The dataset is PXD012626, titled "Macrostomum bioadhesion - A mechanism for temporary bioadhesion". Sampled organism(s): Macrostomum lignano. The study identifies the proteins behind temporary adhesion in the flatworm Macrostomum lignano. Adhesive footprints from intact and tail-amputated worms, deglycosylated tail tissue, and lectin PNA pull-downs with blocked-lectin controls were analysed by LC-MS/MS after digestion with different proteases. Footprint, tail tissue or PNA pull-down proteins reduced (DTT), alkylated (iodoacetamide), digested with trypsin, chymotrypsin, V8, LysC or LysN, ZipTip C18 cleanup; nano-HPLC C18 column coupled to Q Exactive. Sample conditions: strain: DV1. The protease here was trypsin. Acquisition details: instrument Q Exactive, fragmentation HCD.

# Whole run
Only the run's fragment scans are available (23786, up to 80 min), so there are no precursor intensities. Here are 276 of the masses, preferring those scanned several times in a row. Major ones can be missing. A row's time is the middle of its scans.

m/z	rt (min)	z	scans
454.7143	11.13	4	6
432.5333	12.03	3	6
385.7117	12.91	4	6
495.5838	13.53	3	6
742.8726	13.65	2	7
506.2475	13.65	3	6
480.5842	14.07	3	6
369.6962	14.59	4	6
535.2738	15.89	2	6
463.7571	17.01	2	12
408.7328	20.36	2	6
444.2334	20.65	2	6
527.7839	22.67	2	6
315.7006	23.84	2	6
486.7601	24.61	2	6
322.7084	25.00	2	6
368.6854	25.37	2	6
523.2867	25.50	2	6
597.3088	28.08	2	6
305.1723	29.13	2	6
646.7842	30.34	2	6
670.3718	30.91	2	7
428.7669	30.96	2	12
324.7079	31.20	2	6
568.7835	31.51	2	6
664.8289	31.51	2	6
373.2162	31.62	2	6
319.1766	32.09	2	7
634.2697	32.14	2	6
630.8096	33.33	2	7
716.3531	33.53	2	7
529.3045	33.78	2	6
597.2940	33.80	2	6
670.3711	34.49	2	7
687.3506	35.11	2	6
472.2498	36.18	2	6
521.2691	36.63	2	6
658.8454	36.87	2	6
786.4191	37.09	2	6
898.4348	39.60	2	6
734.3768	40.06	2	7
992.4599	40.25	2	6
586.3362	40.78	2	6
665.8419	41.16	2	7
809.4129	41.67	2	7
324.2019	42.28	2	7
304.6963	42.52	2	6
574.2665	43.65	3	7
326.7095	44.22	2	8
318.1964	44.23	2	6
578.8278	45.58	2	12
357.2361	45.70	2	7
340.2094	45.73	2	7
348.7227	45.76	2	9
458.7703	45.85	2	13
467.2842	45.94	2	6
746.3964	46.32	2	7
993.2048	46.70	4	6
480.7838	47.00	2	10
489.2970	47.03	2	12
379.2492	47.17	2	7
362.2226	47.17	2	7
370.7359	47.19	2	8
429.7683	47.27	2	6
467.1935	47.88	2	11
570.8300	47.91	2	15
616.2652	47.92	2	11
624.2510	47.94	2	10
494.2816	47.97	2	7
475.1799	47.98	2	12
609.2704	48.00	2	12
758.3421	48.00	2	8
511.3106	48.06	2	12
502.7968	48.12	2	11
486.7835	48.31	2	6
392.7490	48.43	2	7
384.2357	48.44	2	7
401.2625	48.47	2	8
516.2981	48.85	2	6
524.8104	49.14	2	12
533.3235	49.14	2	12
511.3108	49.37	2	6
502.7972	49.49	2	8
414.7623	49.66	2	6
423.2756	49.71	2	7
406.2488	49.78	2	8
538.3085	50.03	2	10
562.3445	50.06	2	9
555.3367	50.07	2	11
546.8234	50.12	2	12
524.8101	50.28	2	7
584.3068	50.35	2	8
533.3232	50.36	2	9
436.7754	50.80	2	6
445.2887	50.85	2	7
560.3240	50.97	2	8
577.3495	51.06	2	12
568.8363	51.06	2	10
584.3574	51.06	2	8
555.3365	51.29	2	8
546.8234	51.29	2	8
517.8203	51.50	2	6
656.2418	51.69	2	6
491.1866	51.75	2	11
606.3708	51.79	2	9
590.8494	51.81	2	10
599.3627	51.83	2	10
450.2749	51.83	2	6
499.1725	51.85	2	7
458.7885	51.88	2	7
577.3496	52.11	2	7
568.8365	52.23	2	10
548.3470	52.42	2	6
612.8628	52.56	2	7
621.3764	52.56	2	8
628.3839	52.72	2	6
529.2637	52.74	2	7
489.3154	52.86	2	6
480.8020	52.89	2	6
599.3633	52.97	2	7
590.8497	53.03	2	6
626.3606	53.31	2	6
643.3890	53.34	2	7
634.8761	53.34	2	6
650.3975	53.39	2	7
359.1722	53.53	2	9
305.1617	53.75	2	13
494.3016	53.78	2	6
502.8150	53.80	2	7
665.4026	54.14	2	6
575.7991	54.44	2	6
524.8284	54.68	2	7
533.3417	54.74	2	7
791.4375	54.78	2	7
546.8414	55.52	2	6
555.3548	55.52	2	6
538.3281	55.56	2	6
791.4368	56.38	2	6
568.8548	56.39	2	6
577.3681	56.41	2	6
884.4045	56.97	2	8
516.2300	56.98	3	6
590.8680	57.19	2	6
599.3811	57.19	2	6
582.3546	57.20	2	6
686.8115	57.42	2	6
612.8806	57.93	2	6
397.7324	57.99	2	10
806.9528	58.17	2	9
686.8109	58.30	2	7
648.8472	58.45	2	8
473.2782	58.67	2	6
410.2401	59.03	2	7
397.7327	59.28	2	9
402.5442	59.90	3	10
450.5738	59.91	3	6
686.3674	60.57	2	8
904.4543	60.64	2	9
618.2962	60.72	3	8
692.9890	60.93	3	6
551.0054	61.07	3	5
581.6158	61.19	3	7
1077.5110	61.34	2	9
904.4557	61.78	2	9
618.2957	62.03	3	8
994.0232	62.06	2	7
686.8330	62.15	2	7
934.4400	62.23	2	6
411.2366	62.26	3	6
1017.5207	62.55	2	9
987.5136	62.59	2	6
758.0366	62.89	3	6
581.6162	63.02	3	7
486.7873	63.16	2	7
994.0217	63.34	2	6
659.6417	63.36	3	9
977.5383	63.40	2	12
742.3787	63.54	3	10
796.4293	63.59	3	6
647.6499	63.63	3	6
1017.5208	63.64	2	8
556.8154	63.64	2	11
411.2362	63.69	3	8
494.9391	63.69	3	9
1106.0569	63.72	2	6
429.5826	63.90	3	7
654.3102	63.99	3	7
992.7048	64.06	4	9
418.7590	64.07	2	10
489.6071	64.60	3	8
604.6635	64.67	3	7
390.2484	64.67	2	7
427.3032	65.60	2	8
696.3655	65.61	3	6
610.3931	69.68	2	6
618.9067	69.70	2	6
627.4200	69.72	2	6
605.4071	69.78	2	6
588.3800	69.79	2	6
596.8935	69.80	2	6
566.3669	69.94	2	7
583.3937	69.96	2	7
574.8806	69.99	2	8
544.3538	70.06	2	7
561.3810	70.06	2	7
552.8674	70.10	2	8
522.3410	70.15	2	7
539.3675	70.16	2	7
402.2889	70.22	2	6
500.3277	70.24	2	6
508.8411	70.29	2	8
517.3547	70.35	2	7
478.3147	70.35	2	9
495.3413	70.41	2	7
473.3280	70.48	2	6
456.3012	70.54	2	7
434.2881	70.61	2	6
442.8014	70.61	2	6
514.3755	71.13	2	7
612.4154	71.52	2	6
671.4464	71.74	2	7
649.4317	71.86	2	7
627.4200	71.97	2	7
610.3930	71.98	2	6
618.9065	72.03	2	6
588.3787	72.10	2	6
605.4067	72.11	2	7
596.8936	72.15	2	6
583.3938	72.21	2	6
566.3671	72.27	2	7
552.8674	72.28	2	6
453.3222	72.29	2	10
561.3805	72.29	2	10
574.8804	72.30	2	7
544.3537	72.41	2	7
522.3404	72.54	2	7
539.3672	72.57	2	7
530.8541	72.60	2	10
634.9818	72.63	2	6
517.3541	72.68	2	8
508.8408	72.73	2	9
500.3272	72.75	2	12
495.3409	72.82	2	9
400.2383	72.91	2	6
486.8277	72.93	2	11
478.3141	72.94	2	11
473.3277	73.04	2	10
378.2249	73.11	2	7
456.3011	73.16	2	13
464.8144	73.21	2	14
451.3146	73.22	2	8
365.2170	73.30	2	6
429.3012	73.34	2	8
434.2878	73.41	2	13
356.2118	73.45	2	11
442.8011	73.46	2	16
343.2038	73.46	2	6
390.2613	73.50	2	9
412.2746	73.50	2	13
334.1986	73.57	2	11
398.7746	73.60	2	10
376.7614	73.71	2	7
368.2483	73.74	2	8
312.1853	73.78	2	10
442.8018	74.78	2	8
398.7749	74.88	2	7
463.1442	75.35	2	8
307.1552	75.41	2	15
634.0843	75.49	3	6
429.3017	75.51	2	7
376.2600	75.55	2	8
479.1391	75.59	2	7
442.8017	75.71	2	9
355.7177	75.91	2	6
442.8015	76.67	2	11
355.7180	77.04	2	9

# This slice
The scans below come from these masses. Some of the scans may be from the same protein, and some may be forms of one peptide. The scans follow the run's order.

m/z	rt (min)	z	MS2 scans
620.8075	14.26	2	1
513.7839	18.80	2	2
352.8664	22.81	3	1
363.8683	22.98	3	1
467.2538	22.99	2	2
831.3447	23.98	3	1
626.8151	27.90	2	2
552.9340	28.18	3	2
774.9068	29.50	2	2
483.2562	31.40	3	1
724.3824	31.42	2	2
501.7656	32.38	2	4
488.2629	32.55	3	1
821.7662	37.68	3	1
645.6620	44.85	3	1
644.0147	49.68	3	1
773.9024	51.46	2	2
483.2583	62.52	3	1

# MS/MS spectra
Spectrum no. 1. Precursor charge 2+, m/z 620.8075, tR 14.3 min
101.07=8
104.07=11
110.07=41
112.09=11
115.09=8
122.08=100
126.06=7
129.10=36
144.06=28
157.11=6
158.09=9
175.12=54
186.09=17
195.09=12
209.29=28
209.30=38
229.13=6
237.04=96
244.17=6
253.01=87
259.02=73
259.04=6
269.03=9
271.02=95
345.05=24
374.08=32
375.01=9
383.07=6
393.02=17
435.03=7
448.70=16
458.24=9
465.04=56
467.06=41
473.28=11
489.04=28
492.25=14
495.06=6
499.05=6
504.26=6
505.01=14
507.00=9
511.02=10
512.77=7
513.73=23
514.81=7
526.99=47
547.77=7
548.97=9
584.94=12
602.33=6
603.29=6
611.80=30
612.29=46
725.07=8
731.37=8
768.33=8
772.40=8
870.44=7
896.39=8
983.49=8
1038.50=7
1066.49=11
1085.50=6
Assignments: imm. Q 101.07, imm. H 110.07, imm. R-NH3 112.09, y1-H2O 157.11, y1-NH3 158.09, y1 175.12, y2-NH3 229.13, b7 2+ 448.70, y4 473.28, y8-NH3 2+ 504.26, y8 2+ 512.77, y9-NH3 2+ 547.77, y5 602.33, precursor-H2O 2+ 611.80, precursor-NH3 2+ 612.29, y6 731.37, b6 768.33, y7-NH3 870.44, b7 896.39, a9 1038.50, b9 1066.49
Suggested sequence: (ac)-SSHREEQVAR (confidence 0.99)
Source protein: G protein gamma domain-containing protein (BOX15_Mlig028827g1, A0A267DT75)

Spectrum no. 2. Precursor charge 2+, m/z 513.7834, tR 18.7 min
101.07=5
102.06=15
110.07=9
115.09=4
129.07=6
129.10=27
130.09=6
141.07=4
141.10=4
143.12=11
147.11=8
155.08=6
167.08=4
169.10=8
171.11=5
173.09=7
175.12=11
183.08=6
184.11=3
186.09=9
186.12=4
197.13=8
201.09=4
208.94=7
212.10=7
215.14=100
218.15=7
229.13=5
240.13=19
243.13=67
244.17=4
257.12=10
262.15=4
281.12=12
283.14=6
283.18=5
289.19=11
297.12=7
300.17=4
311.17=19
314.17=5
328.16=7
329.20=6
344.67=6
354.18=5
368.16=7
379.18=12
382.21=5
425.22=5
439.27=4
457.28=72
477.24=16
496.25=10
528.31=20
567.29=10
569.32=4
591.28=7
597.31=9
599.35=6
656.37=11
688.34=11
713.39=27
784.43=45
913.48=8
Assignments: internal AG-CO 101.07, imm. E 102.06, internal AG 129.07, y1-H2O 129.10, y1-NH3 130.09, internal AP-CO 141.10, y1 147.11, internal AP 169.10, internal EA-CO 173.09, internal EA-H2O 183.08, internal AGG 186.09, internal EA 201.09, a2 215.14, y2 218.15, internal AAP 240.13, b2 243.13, internal AGGA 257.12, y3 289.19, internal AAPA 311.17, b3 314.17, y5 457.28, y6 528.31, y7 599.35, y8 656.37, y9 713.39, y10 784.43, y11 913.48
Suggested sequence: IEAGGAAPAAAK (confidence 0.99)
Source protein: Dihydrolipoyllysine-residue succinyltransferase component of 2-oxoglutarate dehydrogenase complex, mitochondrial (BOX15_Mlig005904g2, A0A267F7G0)

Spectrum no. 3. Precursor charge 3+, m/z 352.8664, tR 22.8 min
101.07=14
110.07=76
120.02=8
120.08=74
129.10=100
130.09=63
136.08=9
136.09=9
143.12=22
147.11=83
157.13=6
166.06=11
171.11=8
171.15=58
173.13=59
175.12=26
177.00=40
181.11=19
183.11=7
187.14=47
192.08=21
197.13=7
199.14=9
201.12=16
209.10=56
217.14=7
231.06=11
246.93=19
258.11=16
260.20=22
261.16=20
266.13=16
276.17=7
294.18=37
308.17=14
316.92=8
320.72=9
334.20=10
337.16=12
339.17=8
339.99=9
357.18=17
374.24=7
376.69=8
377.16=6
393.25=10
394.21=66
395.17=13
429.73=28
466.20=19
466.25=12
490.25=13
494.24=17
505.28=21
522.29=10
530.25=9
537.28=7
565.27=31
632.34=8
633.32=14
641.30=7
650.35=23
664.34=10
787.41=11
Assignments: imm. Q 101.07, imm. H 110.07, imm. F 120.08, y1-H2O 129.10, y1-NH3 130.09, internal VA-CO 143.12, y1 147.11, internal VA 171.11, a2 171.15, internal AH-CO 181.11, y3 2+ 197.13, b2 199.14, internal AH 209.10, internal QE 258.11, internal HQ 266.13, y2-H2O 276.17, y2 294.18, internal VAH 308.17, internal AHQ 337.16, internal QEV-H2O 339.17, internal QEV 357.18, internal HQE-H2O 377.16, y3 393.25, y6 2+ 394.21, internal HQE 395.17, y7 2+ 429.73, internal AHQE 466.20, internal HQEV 494.24, y4 522.29, y5-H2O 632.34, y5-NH3 633.32, y5 650.35, b6 664.34, y6 787.41
Suggested sequence: VVAHQEVFK (confidence 0.99)
Source protein: Dihydrolipoyllysine-residue succinyltransferase component of 2-oxoglutarate dehydrogenase complex, mitochondrial (BOX15_Mlig005904g2, A0A267F7G0)

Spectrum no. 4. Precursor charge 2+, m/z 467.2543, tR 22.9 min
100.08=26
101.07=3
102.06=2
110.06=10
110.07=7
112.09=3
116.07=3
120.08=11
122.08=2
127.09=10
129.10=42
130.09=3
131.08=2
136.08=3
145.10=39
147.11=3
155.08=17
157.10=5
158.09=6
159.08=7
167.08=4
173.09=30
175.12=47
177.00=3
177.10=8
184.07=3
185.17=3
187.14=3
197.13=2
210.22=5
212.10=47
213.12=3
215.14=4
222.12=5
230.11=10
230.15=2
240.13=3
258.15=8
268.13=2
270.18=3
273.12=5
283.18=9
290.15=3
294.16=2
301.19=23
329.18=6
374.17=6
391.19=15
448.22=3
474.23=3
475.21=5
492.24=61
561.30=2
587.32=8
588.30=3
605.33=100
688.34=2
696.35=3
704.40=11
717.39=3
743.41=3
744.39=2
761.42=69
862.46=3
Assignments: imm. R-NH3 112.09, internal GV-CO 129.10, internal TG-CO 131.08, a2 145.10, b2-H2O 155.08, internal GV 157.10, y1-NH3 158.09, internal TG 159.08, b2 173.09, y1 175.12, internal LT-CO 187.14, internal LT-H2O 197.13, b3-H2O 212.10, internal LT 215.14, b3 230.11, internal TGV-H2O 240.13, internal TGV 258.15, internal GVL 270.18, y2-NH3 273.12, y2 290.15, y5-H2O 2+ 294.16, a4 301.19, b4 329.18, y3-NH3 374.17, y3 391.19, y4-H2O 474.23, y4-NH3 475.21, y4 492.24, y5-H2O 587.32, y5-NH3 588.30, y5 605.33, y6 704.40, y7-H2O 743.41, y7-NH3 744.39, y7 761.42, y8 862.46
Suggested sequence: ATGVLTTDR (confidence 0.99)
Source protein: alkaline phosphatase (BOX15_Mlig000264g3, A0A267FVX4)

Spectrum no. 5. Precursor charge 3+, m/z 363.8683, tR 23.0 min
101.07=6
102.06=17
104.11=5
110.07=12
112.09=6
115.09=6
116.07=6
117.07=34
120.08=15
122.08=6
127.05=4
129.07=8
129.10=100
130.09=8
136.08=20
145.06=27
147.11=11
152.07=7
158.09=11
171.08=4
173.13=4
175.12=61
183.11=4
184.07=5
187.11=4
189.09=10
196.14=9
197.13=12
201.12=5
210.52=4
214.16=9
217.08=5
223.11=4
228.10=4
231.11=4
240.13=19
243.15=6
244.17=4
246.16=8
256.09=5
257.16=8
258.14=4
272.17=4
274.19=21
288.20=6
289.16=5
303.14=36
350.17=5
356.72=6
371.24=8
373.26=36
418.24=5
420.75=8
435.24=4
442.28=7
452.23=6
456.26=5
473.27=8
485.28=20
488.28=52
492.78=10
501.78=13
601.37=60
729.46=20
Assignments: imm. E 102.06, imm. R-NH3 112.09, a2 117.07, b2-H2O 127.05, b2 145.06, y1-NH3 158.09, y1 175.12, internal SE-CO 189.09, internal SE 217.08, internal EK-H2O 240.13, y2-NH3 257.16, internal EK 258.14, y2 274.19, b7-H2O 2+ 350.17, y6-NH3 2+ 356.72, y3 373.26, y7-H2O 2+ 420.75, y8 2+ 473.27, y4 488.28, y9-H2O 2+ 492.78, y9 2+ 501.78, y5 601.37, y6 729.46
Suggested sequence: SGSEKLDVVR (confidence 0.99)
Source protein: 14-3-3 protein epsilon (BOX15_Mlig008769g1, A0A267H384)

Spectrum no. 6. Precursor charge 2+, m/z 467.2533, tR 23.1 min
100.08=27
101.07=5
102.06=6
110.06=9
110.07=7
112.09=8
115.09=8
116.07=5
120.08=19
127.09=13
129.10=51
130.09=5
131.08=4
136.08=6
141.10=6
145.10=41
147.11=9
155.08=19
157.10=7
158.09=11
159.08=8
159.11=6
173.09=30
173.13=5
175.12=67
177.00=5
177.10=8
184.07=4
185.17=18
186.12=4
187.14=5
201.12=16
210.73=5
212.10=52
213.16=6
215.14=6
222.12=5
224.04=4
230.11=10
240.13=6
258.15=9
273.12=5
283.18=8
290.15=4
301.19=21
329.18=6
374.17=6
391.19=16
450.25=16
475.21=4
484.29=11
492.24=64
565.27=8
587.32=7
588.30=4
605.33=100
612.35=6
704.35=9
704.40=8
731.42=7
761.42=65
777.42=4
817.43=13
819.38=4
Same precursor as scan 4 and at about the same time. Shared peaks include scan 4's b4, y1, y2, y3, y4, y5, y6 and y7.
Assignments: imm. R-NH3 112.09, internal GV-CO 129.10, internal TG-CO 131.08, a2 145.10, b2-H2O 155.08, internal GV 157.10, y1-NH3 158.09, internal TG 159.08, b2 173.09, y1 175.12, internal LT-CO 187.14, b3-H2O 212.10, internal LT 215.14, b3 230.11, internal TGV-H2O 240.13, internal TGV 258.15, y2-NH3 273.12, y2 290.15, a4 301.19, b4 329.18, y3-NH3 374.17, y3 391.19, y4-NH3 475.21, y4 492.24, y5-H2O 587.32, y5-NH3 588.30, y5 605.33, y6 704.40, y7 761.42
Suggested sequence: ATGVLTTDR (confidence 0.99)
Source protein: alkaline phosphatase (BOX15_Mlig000264g3, A0A267FVX4)
Probably mixed in: VLRDQFR, charge 2, m/z 467.27; its peaks: b2 213.16, y3 450.25, b4 484.29, y4 565.27, b5 612.35

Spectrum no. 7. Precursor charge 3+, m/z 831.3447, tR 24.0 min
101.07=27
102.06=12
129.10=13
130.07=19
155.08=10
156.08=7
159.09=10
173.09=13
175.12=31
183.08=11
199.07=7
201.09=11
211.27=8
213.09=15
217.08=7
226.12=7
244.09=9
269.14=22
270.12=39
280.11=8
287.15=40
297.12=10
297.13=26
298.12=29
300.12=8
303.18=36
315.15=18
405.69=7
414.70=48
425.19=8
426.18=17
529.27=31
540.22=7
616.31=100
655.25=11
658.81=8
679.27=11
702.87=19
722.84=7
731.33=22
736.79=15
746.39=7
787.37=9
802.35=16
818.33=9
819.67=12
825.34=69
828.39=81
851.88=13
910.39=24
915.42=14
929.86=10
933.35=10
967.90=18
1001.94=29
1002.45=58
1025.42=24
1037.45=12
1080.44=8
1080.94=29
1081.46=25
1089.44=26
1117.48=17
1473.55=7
Assignments: a1 101.07, imm. E 102.06, imm. W 159.09, y1 175.12, internal DT-H2O 199.07, internal PD 213.09, internal DT 217.08, internal QD 244.09, a2 287.15, b2-H2O 297.13, b2-NH3 298.12, internal SPD 300.12, y2 303.18, b2 315.15, y7-H2O 2+ 405.69, y7 2+ 414.70, b3-H2O 425.19, b3-NH3 426.18, y4 529.27, b4-H2O 540.22, y5 616.31, b5-H2O 655.25, b11-H2O 2+ 679.27, y6 731.33, b12-H2O 2+ 736.79, y14 2+ 802.35, precursor-H2O 3+ 825.34, y7 828.39, y16 2+ 910.39, y8 915.42, b16-H2O 2+ 929.86, y17 2+ 967.90, y9 1002.45, y18 2+ 1025.42, y19-H2O 2+ 1080.44, y19 2+ 1089.44, y10 1117.48, b12-NH3 1473.55
Suggested sequence: QWQDDTDRNTDDSSPDSPEQR (confidence 0.99)
Source protein: alkaline phosphatase (BOX15_Mlig000264g3, A0A267FVX4)

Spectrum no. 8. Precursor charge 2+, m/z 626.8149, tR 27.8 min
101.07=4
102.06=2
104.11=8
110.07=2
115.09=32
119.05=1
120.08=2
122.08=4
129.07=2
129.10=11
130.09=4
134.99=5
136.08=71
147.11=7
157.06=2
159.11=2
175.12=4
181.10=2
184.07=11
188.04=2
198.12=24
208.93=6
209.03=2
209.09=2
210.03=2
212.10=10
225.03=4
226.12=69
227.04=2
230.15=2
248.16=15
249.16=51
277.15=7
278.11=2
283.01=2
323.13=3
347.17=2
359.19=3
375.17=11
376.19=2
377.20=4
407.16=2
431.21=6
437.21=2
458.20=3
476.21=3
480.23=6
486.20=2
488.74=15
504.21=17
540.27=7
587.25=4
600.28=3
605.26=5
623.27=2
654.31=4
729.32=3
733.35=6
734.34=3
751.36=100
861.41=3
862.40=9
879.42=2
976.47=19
Assignments: imm. Q 101.07, imm. E 102.06, y1-H2O 129.10, y1-NH3 130.09, imm. Y 136.08, y1 147.11, internal PQ-CO 198.12, internal PN 212.10, internal PQ 226.12, y2-H2O 230.15, y2 248.16, a2 249.16, b2 277.15, internal NY 278.11, y3-H2O 359.19, internal PNY 375.17, y6 2+ 376.19, y3 377.20, internal NYE 407.16, y7-H2O 2+ 431.21, internal PQPN 437.21, y8-NH3 2+ 480.23, y8 2+ 488.74, internal PNYE 504.21, y4 540.27, internal PQPNY 600.28, internal PNYET 605.26, y5 654.31, internal PQPNYE 729.32, y6-H2O 733.35, y6-NH3 734.34, y6 751.36, y7-H2O 861.41, y7-NH3 862.40, y7 879.42, y8 976.47
Suggested sequence: LYPQPNYETK (confidence 0.99)
Source protein: alkaline phosphatase (BOX15_Mlig000264g3, A0A267FVX4)

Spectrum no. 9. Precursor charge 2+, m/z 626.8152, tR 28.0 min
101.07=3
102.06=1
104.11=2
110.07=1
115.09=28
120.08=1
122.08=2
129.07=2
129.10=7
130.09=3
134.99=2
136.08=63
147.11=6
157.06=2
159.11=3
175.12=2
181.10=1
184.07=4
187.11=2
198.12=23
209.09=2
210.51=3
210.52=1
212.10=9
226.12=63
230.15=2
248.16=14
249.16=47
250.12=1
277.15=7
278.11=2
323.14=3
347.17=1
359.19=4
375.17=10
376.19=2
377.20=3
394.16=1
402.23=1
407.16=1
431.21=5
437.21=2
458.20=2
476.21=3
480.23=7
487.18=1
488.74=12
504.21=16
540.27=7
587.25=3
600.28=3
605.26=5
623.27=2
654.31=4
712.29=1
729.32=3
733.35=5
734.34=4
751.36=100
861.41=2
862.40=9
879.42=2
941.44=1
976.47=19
The same precursor as scan 8 and at about the same time. Recurring here: that scan's y3, y4, y5, y6, y6 2+, y7, y8 and y8 2+.
Assignments: imm. Q 101.07, imm. E 102.06, y1-H2O 129.10, y1-NH3 130.09, imm. Y 136.08, y1 147.11, internal PQ-CO 198.12, internal PN 212.10, internal PQ 226.12, y2-H2O 230.15, y2 248.16, a2 249.16, internal NY-CO 250.12, b2 277.15, internal NY 278.11, y3-H2O 359.19, internal PNY 375.17, y6 2+ 376.19, y3 377.20, internal YET 394.16, internal NYE 407.16, y7-H2O 2+ 431.21, internal PQPN 437.21, y8-NH3 2+ 480.23, y8 2+ 488.74, internal PNYE 504.21, y4 540.27, internal PQPNY 600.28, internal PNYET 605.26, y5 654.31, internal PQPNYE 729.32, y6-H2O 733.35, y6-NH3 734.34, y6 751.36, y7-H2O 861.41, y7-NH3 862.40, y7 879.42, y8 976.47
Suggested sequence: LYPQPNYETK (confidence 0.99)
Source protein: alkaline phosphatase (BOX15_Mlig000264g3, A0A267FVX4)

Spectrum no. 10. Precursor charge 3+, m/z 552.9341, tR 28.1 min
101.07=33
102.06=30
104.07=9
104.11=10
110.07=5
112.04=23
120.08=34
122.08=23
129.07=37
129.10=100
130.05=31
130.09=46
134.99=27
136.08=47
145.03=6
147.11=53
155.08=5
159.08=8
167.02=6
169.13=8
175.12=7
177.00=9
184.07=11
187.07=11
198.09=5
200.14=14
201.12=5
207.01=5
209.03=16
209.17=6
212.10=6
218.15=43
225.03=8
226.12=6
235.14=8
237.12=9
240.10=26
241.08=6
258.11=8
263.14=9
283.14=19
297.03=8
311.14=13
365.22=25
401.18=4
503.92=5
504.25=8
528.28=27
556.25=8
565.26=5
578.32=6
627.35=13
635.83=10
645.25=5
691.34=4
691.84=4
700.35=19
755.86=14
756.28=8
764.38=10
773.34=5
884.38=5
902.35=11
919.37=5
Assignments: imm. Q 101.07, a1 102.06, imm. F 120.08, y1-H2O 129.10, b1 130.05, y1-NH3 130.09, imm. Y 136.08, y1 147.11, y2-H2O 200.14, y2-NH3 201.12, y2 218.15, internal VY-CO 235.14, b2-H2O 240.10, b2-NH3 241.08, b2 258.11, internal VY 263.14, internal YF-CO 283.14, internal YF 311.14, y3 365.22, internal EDR 401.18, y4 528.28, b9-H2O 2+ 556.25, b9 2+ 565.26, y9 2+ 578.32, y5 627.35, y10 2+ 635.83, y11-H2O 2+ 691.34, y11-NH3 2+ 691.84, y11 2+ 700.35, y12-NH3 2+ 755.86, y12 2+ 764.38, b7 902.35
Suggested sequence: (ac)-SQEDREDKVYFAK (confidence 0.99)
Source protein: 14-3-3 protein epsilon (BOX15_Mlig008769g1, A0A267H384)

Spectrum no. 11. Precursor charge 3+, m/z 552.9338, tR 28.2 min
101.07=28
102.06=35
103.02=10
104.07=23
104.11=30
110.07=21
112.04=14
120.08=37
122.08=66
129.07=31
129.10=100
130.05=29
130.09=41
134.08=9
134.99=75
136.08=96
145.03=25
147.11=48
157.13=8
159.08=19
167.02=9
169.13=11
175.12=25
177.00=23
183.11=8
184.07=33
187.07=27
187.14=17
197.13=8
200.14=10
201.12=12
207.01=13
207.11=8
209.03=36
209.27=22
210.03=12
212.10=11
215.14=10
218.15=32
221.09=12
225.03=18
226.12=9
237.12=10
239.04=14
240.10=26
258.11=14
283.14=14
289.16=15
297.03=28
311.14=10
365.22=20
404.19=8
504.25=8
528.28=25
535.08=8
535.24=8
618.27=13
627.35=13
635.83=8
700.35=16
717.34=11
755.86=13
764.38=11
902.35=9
The same precursor as scan 10 and at about the same time. Recurring here: scan 10's y1, y2, y3, y4, y5, y10 2+, y11 2+ and y12 2+.
Assignments: imm. Q 101.07, a1 102.06, imm. F 120.08, y1-H2O 129.10, b1 130.05, y1-NH3 130.09, imm. Y 136.08, y1 147.11, y3 2+ 183.11, y2-H2O 200.14, y2-NH3 201.12, y2 218.15, b2-H2O 240.10, b2 258.11, y3 365.22, y4 528.28, y5 627.35, y10 2+ 635.83, y11 2+ 700.35, y12-NH3 2+ 755.86, y12 2+ 764.38, b7 902.35
Suggested sequence: (ac)-SQEDREDKVYFAK (confidence 0.99)
Source protein: 14-3-3 protein epsilon (BOX15_Mlig008769g1, A0A267H384)

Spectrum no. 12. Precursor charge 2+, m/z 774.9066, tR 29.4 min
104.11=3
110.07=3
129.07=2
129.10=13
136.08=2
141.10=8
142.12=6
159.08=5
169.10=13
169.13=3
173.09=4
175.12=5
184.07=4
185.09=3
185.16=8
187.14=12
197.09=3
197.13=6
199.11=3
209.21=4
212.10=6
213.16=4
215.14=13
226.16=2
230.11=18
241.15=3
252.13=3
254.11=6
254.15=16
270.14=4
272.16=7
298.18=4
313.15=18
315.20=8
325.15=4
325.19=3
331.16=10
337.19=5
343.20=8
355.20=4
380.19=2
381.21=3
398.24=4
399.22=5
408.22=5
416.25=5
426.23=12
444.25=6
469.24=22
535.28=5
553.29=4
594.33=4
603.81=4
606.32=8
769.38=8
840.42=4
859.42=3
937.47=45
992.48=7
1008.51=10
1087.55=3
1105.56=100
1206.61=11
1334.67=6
Assignments: internal GA 129.07, imm. Y 136.08, internal PA-CO 141.10, internal TG 159.08, internal PA 169.10, internal AT 173.09, y1 175.12, a2 187.14, b2-H2O 197.13, internal TP 199.11, internal TGA-H2O 212.10, b2 215.14, internal TGA 230.11, internal ATP-H2O 252.13, b3-H2O 254.15, internal ATP 270.14, b3 272.16, a4 315.20, b4-H2O 325.19, internal TGAT 331.16, internal PAPA 337.19, b4 343.20, a5 416.25, b5-H2O 426.23, b5 444.25, y9 2+ 469.24, y5 535.28, y11 2+ 553.29, b7-H2O 594.33, y12 2+ 603.81, y6 606.32, y7 769.38, y8 840.42, y9 937.47, y10 1008.51, y11-H2O 1087.55, y11 1105.56, y12 1206.61, y14 1334.67
Suggested sequence: LTGATPAPAYASSVSR (confidence 0.99)
Source protein: alkaline phosphatase (BOX15_Mlig000264g3, A0A267FVX4)

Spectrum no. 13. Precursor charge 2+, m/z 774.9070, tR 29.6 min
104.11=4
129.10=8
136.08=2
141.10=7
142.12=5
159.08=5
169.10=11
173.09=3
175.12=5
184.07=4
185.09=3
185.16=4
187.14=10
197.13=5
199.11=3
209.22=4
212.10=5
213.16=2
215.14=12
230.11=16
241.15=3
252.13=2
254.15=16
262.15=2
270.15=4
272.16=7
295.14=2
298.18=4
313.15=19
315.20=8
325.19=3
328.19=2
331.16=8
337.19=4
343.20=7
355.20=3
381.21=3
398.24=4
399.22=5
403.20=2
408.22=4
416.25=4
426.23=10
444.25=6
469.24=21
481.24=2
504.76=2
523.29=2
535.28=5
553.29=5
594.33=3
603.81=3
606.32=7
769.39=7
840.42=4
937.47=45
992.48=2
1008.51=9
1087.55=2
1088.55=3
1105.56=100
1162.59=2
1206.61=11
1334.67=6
The same precursor as scan 12 and at about the same time. Shared peaks include scan 12's y9, y9 2+, y10, y11, y11 2+, y12, y12 2+ and y14.
Assignments: imm. Y 136.08, internal PA-CO 141.10, internal TG 159.08, internal PA 169.10, internal AT 173.09, y1 175.12, a2 187.14, b2-H2O 197.13, internal TP 199.11, internal TGA-H2O 212.10, b2 215.14, internal TGA 230.11, internal ATP-H2O 252.13, b3-H2O 254.15, y2 262.15, internal ATP 270.15, b3 272.16, a4 315.20, b4-H2O 325.19, internal TGAT 331.16, internal PAPA 337.19, b4 343.20, internal APAY 403.20, a5 416.25, b5-H2O 426.23, b5 444.25, y9 2+ 469.24, y10 2+ 504.76, b6-H2O 523.29, y5 535.28, y11 2+ 553.29, b7-H2O 594.33, y12 2+ 603.81, y6 606.32, y7 769.39, y8 840.42, y9 937.47, y10 1008.51, y11-H2O 1087.55, y11-NH3 1088.55, y11 1105.56, y12 1206.61, y14 1334.67
Suggested sequence: LTGATPAPAYASSVSR (confidence 0.99)
Source protein: alkaline phosphatase (BOX15_Mlig000264g3, A0A267FVX4)

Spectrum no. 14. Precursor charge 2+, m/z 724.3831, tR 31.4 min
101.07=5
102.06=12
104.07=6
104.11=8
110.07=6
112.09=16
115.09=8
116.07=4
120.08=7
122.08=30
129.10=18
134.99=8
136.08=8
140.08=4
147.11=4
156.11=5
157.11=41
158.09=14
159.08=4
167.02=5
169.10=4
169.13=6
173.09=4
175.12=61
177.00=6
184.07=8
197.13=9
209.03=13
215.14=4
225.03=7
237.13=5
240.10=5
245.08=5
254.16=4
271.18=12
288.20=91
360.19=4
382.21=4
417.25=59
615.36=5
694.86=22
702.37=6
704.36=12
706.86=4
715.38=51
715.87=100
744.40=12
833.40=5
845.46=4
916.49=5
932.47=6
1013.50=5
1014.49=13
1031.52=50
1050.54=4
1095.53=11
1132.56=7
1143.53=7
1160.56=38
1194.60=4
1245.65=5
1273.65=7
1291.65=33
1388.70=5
Assignments: imm. E 102.06, imm. R-NH3 112.09, imm. Y 136.08, y1-H2O 157.11, y1-NH3 158.09, internal PV-CO 169.13, internal TA 173.09, y1 175.12, internal PV 197.13, b2-NH3 237.13, internal DE 245.08, b2 254.16, y2-NH3 271.18, y2 288.20, internal PVY 360.19, y3 417.25, b5 615.36, y6 704.36, precursor-H2O 2+ 715.38, precursor-NH3 2+ 715.87, b6 744.40, y7 833.40, b7 845.46, b8 916.49, y8 932.47, b9-H2O 1013.50, b9-NH3 1014.49, b9 1031.52, y9 1095.53, a10 1132.56, b10-NH3 1143.53, b10 1160.56, y10 1194.60, a11 1245.65, b11 1273.65, y11 1291.65
Suggested sequence: RPVYVETADELR (confidence 0.99)
Source protein: alkaline phosphatase (BOX15_Mlig000264g3, A0A267FVX4)

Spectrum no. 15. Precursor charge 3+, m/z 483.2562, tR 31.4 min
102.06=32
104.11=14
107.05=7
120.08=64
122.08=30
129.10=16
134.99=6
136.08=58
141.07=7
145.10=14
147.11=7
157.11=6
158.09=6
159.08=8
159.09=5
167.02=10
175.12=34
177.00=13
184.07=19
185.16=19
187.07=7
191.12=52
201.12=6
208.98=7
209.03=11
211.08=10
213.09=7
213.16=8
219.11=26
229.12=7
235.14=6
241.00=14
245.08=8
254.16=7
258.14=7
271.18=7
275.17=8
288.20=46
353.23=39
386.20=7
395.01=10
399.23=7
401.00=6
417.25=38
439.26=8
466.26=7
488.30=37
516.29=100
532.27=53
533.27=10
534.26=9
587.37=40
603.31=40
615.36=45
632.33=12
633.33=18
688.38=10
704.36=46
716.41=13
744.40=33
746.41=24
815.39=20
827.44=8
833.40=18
Same neutral mass as scan 14, at another charge and at about the same time. The peaks in common include scan 14's b2, b5, b6, y1, y2, y3, y6 and y7.
Assignments: imm. E 102.06, imm. Y 136.08, y1-H2O 157.11, y1-NH3 158.09, internal AD-CO 159.08, y1 175.12, internal AD 187.07, internal VE-CO 201.12, internal VE 229.12, internal DE 245.08, b2 254.16, y2-NH3 271.18, y2 288.20, b3 353.23, y3-H2O 399.23, y3 417.25, a4 488.30, b4 516.29, y4 532.27, a5 587.37, y5 603.31, b5 615.36, y6 704.36, a6 716.41, b6 744.40, y7-H2O 815.39, b7-H2O 827.44, y7 833.40
Suggested sequence: RPVYVETADELR (confidence 0.99)
Source protein: alkaline phosphatase (BOX15_Mlig000264g3, A0A267FVX4)

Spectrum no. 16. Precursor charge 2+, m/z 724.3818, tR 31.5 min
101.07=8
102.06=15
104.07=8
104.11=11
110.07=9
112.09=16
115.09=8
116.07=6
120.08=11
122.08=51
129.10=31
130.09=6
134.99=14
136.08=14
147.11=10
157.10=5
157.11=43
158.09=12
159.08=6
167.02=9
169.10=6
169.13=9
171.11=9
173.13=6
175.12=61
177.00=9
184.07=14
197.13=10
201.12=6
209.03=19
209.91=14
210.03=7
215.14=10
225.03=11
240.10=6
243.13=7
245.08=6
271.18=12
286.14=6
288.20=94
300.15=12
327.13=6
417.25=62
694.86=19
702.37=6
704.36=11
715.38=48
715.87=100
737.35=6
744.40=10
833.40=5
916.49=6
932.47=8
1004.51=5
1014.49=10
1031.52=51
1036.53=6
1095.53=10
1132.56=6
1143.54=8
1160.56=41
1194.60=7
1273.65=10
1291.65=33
Same neutral mass as scan 15, in a different charge state and at about the same time. The peaks in common include that scan's b6, y1, y2, y3, y6 and y7.
Assignments: imm. E 102.06, imm. R-NH3 112.09, imm. Y 136.08, y1-H2O 157.11, y1-NH3 158.09, internal PV-CO 169.13, y1 175.12, internal PV 197.13, internal EL-CO 215.14, internal EL 243.13, internal DE 245.08, y2-NH3 271.18, y2 288.20, y3 417.25, y6 704.36, precursor-H2O 2+ 715.38, precursor-NH3 2+ 715.87, b6 744.40, y7 833.40, b8 916.49, y8 932.47, b9-NH3 1014.49, b9 1031.52, y9 1095.53, a10 1132.56, b10-NH3 1143.54, b10 1160.56, y10 1194.60, b11 1273.65, y11 1291.65
Suggested sequence: RPVYVETADELR (confidence 0.99)
Source protein: alkaline phosphatase (BOX15_Mlig000264g3, A0A267FVX4)

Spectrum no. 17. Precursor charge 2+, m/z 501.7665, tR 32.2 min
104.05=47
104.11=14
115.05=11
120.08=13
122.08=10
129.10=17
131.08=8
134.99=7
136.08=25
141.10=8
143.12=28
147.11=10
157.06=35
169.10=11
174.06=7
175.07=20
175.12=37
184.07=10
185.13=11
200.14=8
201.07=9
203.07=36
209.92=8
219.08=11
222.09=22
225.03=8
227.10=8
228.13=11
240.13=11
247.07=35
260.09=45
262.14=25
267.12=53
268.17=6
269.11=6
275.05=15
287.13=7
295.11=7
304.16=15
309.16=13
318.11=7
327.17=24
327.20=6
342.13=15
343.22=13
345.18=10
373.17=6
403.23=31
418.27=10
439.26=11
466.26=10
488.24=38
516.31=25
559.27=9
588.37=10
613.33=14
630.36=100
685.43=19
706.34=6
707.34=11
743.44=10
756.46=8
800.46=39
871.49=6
Assignments: a2 175.07, y1 175.12, b2 203.07, b3 260.09, y2-NH3 287.13, y2 304.16, internal NLV 327.20, a4 345.18, b4 373.17, y3 403.23, y4 516.31, y5-NH3 613.33, y5 630.36, y6 743.44, y7 800.46
Suggested sequence: SDGINLVER (confidence 0.99)
Source protein: alkaline phosphatase (BOX15_Mlig000264g3, A0A267FVX4)

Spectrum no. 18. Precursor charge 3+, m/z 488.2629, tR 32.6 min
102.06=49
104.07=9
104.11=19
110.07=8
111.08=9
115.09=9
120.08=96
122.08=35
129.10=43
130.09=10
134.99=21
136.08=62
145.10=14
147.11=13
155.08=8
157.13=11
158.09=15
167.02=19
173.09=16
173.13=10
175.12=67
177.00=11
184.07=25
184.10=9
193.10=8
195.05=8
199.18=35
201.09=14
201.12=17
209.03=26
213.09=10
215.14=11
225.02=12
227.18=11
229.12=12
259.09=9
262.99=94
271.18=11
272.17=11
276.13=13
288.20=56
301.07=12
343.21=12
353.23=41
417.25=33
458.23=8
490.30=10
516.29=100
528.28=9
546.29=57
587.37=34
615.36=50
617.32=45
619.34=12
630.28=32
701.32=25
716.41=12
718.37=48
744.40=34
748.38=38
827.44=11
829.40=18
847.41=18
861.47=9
Assignments: imm. E 102.06, imm. Y 136.08, internal TA-CO 145.10, internal TA-H2O 155.08, y1-NH3 158.09, internal TA 173.09, y1 175.12, internal AE 201.09, internal VE-CO 201.12, internal VE 229.12, internal EE 259.09, y2-NH3 271.18, y2 288.20, b3 353.23, y3 417.25, b4 516.29, y4-H2O 528.28, y4 546.29, a5 587.37, b5 615.36, y5 617.32, a6 716.41, y6 718.37, b6 744.40, b7-H2O 827.44, y7-H2O 829.40, y7 847.41
Suggested sequence: RPVYVETAEELR via the M+1 peak (confidence 0.99)
Source protein: a variant or close relative of alkaline phosphatase (BOX15_Mlig000264g3, A0A267FVX4)

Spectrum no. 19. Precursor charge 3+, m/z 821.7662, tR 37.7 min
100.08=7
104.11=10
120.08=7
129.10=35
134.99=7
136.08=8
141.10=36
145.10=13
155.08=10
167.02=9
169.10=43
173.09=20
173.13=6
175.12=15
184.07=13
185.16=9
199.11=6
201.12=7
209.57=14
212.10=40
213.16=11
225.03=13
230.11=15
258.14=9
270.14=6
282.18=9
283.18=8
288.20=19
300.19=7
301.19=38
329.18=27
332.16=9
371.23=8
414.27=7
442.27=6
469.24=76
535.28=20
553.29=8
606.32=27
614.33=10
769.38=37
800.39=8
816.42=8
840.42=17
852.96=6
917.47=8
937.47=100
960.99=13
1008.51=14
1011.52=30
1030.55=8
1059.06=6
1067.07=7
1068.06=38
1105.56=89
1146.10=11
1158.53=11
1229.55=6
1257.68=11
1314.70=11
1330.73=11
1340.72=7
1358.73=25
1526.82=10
Compared with scan 13, the neutral mass is about 914.48 Da heavier. The peaks in common include that scan's y6, y7, y8, y9, y9 2+, y10, y11 and y11 2+. Moved by the same mass: that scan's b4 to 1257.68 (b13 here), b5 to 1358.73 (b14 here).
Assignments: imm. Y 136.08, internal PA-CO 141.10, a2 145.10, b2-H2O 155.08, internal PA 169.10, b2 173.09, y1 175.12, internal VL-CO 185.16, internal TP 199.11, b3-H2O 212.10, internal VL 213.16, b3 230.11, internal TGV 258.14, internal ATP 270.14, a4 301.19, b4 329.18, internal PAY 332.16, internal TGVL 371.23, a5 414.27, b5 442.27, y9 2+ 469.24, y5 535.28, y11 2+ 553.29, y6 606.32, y7 769.38, y8 840.42, y17 2+ 852.96, y9 937.47, y19 2+ 960.99, y10 1008.51, y20 2+ 1011.52, y21-H2O 2+ 1059.06, y21 2+ 1068.06, y11 1105.56, y23 2+ 1146.10, b13 1257.68, a14 1330.73, b14-H2O 1340.72, b14 1358.73, b16 1526.82
Suggested sequence: ATGVLTTDRLTGATPAPAYASSVSR (confidence 0.99)
Source protein: alkaline phosphatase (BOX15_Mlig000264g3, A0A267FVX4)

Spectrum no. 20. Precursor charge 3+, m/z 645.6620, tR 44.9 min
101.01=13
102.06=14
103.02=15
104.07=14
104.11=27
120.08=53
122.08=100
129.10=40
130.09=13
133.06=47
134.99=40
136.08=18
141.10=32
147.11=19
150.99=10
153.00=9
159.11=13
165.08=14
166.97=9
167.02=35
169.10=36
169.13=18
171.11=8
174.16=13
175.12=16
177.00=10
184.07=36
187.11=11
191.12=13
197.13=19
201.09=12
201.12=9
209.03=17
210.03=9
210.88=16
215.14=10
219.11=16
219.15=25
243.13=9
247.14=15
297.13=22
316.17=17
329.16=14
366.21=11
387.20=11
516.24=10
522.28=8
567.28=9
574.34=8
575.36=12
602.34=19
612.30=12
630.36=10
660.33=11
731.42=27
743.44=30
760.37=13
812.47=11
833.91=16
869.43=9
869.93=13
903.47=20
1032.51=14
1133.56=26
Assignments: imm. E 102.06, imm. F 120.08, y1-H2O 129.10, y1-NH3 130.09, y1 147.11, a2 169.13, b2 197.13, internal PAF 316.17, y5 2+ 366.21, internal PAFA 387.20, internal PAFAE 516.24, y9 2+ 567.28, y16 3+ 612.30, y11 2+ 660.33, y5 731.42, y13 2+ 760.37, y14 2+ 833.91, y15 2+ 869.43, y15 2+ iso1 869.93, y7 903.47, y8 1032.51, y9 1133.56
Suggested sequence: VPAFAESVTEGDIRWEK via the M+1 peak (confidence 0.99)
Source protein: Dihydrolipoyllysine-residue succinyltransferase component of 2-oxoglutarate dehydrogenase complex, mitochondrial (BOX15_Mlig005904g2, A0A267F7G0)

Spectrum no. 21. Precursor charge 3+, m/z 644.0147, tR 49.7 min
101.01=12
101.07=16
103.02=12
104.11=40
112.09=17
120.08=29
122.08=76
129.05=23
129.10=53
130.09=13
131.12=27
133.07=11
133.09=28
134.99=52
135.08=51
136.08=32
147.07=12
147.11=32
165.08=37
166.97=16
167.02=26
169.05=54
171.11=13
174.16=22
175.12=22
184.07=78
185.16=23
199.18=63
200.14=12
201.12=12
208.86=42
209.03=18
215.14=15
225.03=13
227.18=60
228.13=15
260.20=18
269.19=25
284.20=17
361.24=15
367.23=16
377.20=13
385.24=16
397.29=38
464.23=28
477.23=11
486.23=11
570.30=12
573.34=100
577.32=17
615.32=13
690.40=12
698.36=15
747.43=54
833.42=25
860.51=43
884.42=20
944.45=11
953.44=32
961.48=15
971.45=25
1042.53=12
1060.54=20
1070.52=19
Assignments: imm. Q 101.07, imm. R-NH3 112.09, y1-H2O 129.10, y1-NH3 130.09, y1 147.11, a2 200.14, b2 228.13, internal LGL 284.20, y3 377.20, y4 464.23, b9-H2O 2+ 477.23, b9 2+ 486.23, b5 570.30, y5 577.32, y6 690.40, b6 698.36, y7 747.43, y8 860.51, b8 884.42, b9-H2O 953.44, b9 971.45, a10 1042.53, b10 1070.52
Suggested sequence: NLRADQADSVLGLLSTEK (confidence 0.99)
Source protein: alkaline phosphatase (BOX15_Mlig000264g3, A0A267FVX4)

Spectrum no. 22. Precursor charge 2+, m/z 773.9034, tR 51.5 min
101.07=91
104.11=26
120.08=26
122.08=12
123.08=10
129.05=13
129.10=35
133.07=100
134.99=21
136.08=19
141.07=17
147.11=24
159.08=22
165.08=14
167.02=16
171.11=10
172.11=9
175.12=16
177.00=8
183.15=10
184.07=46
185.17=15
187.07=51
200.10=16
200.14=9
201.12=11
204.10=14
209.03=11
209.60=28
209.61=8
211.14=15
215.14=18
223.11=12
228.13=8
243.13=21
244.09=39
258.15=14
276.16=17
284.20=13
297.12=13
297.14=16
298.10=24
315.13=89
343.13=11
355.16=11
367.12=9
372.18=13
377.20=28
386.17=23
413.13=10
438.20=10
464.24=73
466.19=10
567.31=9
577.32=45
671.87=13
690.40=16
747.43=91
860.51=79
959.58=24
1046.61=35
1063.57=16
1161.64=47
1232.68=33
Relative to scan 21, this peptide measures about 383.23 Da lighter. Shared peaks include that scan's y1, y3, y4, y5, y6, y7 and y8. Moved by the same mass: scan 21's b5 to 187.07 (b2 here), b6 to 315.13 (b3 here).
Assignments: imm. Q 101.07, y1-H2O 129.10, y1 147.11, a2 159.08, internal LG 171.11, internal QA-CO 172.11, b2 187.07, internal QA 200.10, internal LS 201.12, internal DQ 244.09, y2-H2O 258.15, y2 276.16, internal LGL 284.20, b3-H2O 297.12, b3-NH3 298.10, b3 315.13, y3 377.20, b4 386.17, y4 464.24, y5 577.32, y13-H2O 2+ 671.87, y6 690.40, y7 747.43, y8 860.51, y9 959.58, y10 1046.61, y11 1161.64, y12 1232.68
Suggested sequence: ADQADSVLGLLSTEK (confidence 0.99)
Source protein: alkaline phosphatase (BOX15_Mlig000264g3, A0A267FVX4)

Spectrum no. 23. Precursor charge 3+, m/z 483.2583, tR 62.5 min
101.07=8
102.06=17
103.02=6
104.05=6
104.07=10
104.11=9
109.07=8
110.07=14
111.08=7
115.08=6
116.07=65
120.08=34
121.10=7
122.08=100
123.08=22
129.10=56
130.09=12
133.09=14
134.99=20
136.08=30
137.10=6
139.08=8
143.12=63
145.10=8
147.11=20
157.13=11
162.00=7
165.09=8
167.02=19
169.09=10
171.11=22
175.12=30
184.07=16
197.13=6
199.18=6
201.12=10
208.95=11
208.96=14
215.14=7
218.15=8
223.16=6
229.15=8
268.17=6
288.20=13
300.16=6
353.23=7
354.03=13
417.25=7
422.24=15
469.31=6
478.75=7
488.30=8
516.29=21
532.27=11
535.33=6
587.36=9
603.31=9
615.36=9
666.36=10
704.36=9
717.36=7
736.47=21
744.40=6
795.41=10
Same neutral mass as scan 14, at another charge, but 31 min later. The peaks in common include scan 14's b5, b6, y1, y2, y3 and y6.
Assignments: imm. E 102.06, imm. Y 136.08, y1 175.12, y2 288.20, b3 353.23, y3 417.25, a4 488.30, b4 516.29, y4 532.27, a5 587.36, y5 603.31, b5 615.36, y6 704.36, b6 744.40
Suggested sequence: RPVYVETADELR (confidence 0.99)
Source protein: alkaline phosphatase (BOX15_Mlig000264g3, A0A267FVX4)

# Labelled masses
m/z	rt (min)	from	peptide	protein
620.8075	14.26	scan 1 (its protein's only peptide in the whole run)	(ac)-SSHREEQVAR	G protein gamma domain-containing protein (A0A267DT75) (rests on one peptide)
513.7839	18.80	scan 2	IEAGGAAPAAAK	Dihydrolipoyllysine-residue succinyltransferase component of 2-oxoglutarate dehydrogenase complex, mitochondrial (A0A267F7G0)
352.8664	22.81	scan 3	VVAHQEVFK	Dihydrolipoyllysine-residue succinyltransferase component of 2-oxoglutarate dehydrogenase complex, mitochondrial (A0A267F7G0)
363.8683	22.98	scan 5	SGSEKLDVVR	14-3-3 protein epsilon (A0A267H384)
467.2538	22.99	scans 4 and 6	ATGVLTTDR	alkaline phosphatase (A0A267FVX4)
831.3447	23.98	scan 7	QWQDDTDRNTDDSSPDSPEQR	alkaline phosphatase (A0A267FVX4)
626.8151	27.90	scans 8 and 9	LYPQPNYETK	alkaline phosphatase (A0A267FVX4)
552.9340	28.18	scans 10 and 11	(ac)-SQEDREDKVYFAK	14-3-3 protein epsilon (A0A267H384)
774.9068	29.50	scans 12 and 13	LTGATPAPAYASSVSR	alkaline phosphatase (A0A267FVX4)
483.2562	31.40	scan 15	RPVYVETADELR	alkaline phosphatase (A0A267FVX4)
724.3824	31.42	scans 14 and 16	RPVYVETADELR	alkaline phosphatase (A0A267FVX4)
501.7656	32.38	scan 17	SDGINLVER	alkaline phosphatase (A0A267FVX4)
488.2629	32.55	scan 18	RPVYVETAEELR via the M+1 peak	a variant or close relative of alkaline phosphatase (A0A267FVX4)
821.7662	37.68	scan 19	ATGVLTTDRLTGATPAPAYASSVSR	alkaline phosphatase (A0A267FVX4)
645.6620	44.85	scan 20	VPAFAESVTEGDIRWEK via the M+1 peak	Dihydrolipoyllysine-residue succinyltransferase component of 2-oxoglutarate dehydrogenase complex, mitochondrial (A0A267F7G0)
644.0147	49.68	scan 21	NLRADQADSVLGLLSTEK	alkaline phosphatase (A0A267FVX4)
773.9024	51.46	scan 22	ADQADSVLGLLSTEK	alkaline phosphatase (A0A267FVX4)
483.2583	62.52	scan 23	RPVYVETADELR	alkaline phosphatase (A0A267FVX4)

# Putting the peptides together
- Scans 2, 3 and 20: 3 peptides of Dihydrolipoyllysine-residue succinyltransferase component of 2-oxoglutarate dehydrogenase complex, mitochondrial (BOX15_Mlig005904g2, A0A267F7G0). These scans cover residues 85-101 and 144-164 of its 464 residues.
- Scans 4, 6, 7, 8, 9, 12, 13, 14, 15, 16, 17, 18, 19, 21, 22 and 23: 10 peptides of alkaline phosphatase (BOX15_Mlig000264g3, A0A267FVX4) or of its close relatives.
- Scans 5, 10 and 11: 2 peptides of 14-3-3 protein epsilon (BOX15_Mlig008769g1, A0A267H384). These scans cover residues 2-14 and 76-85 of its 257 residues.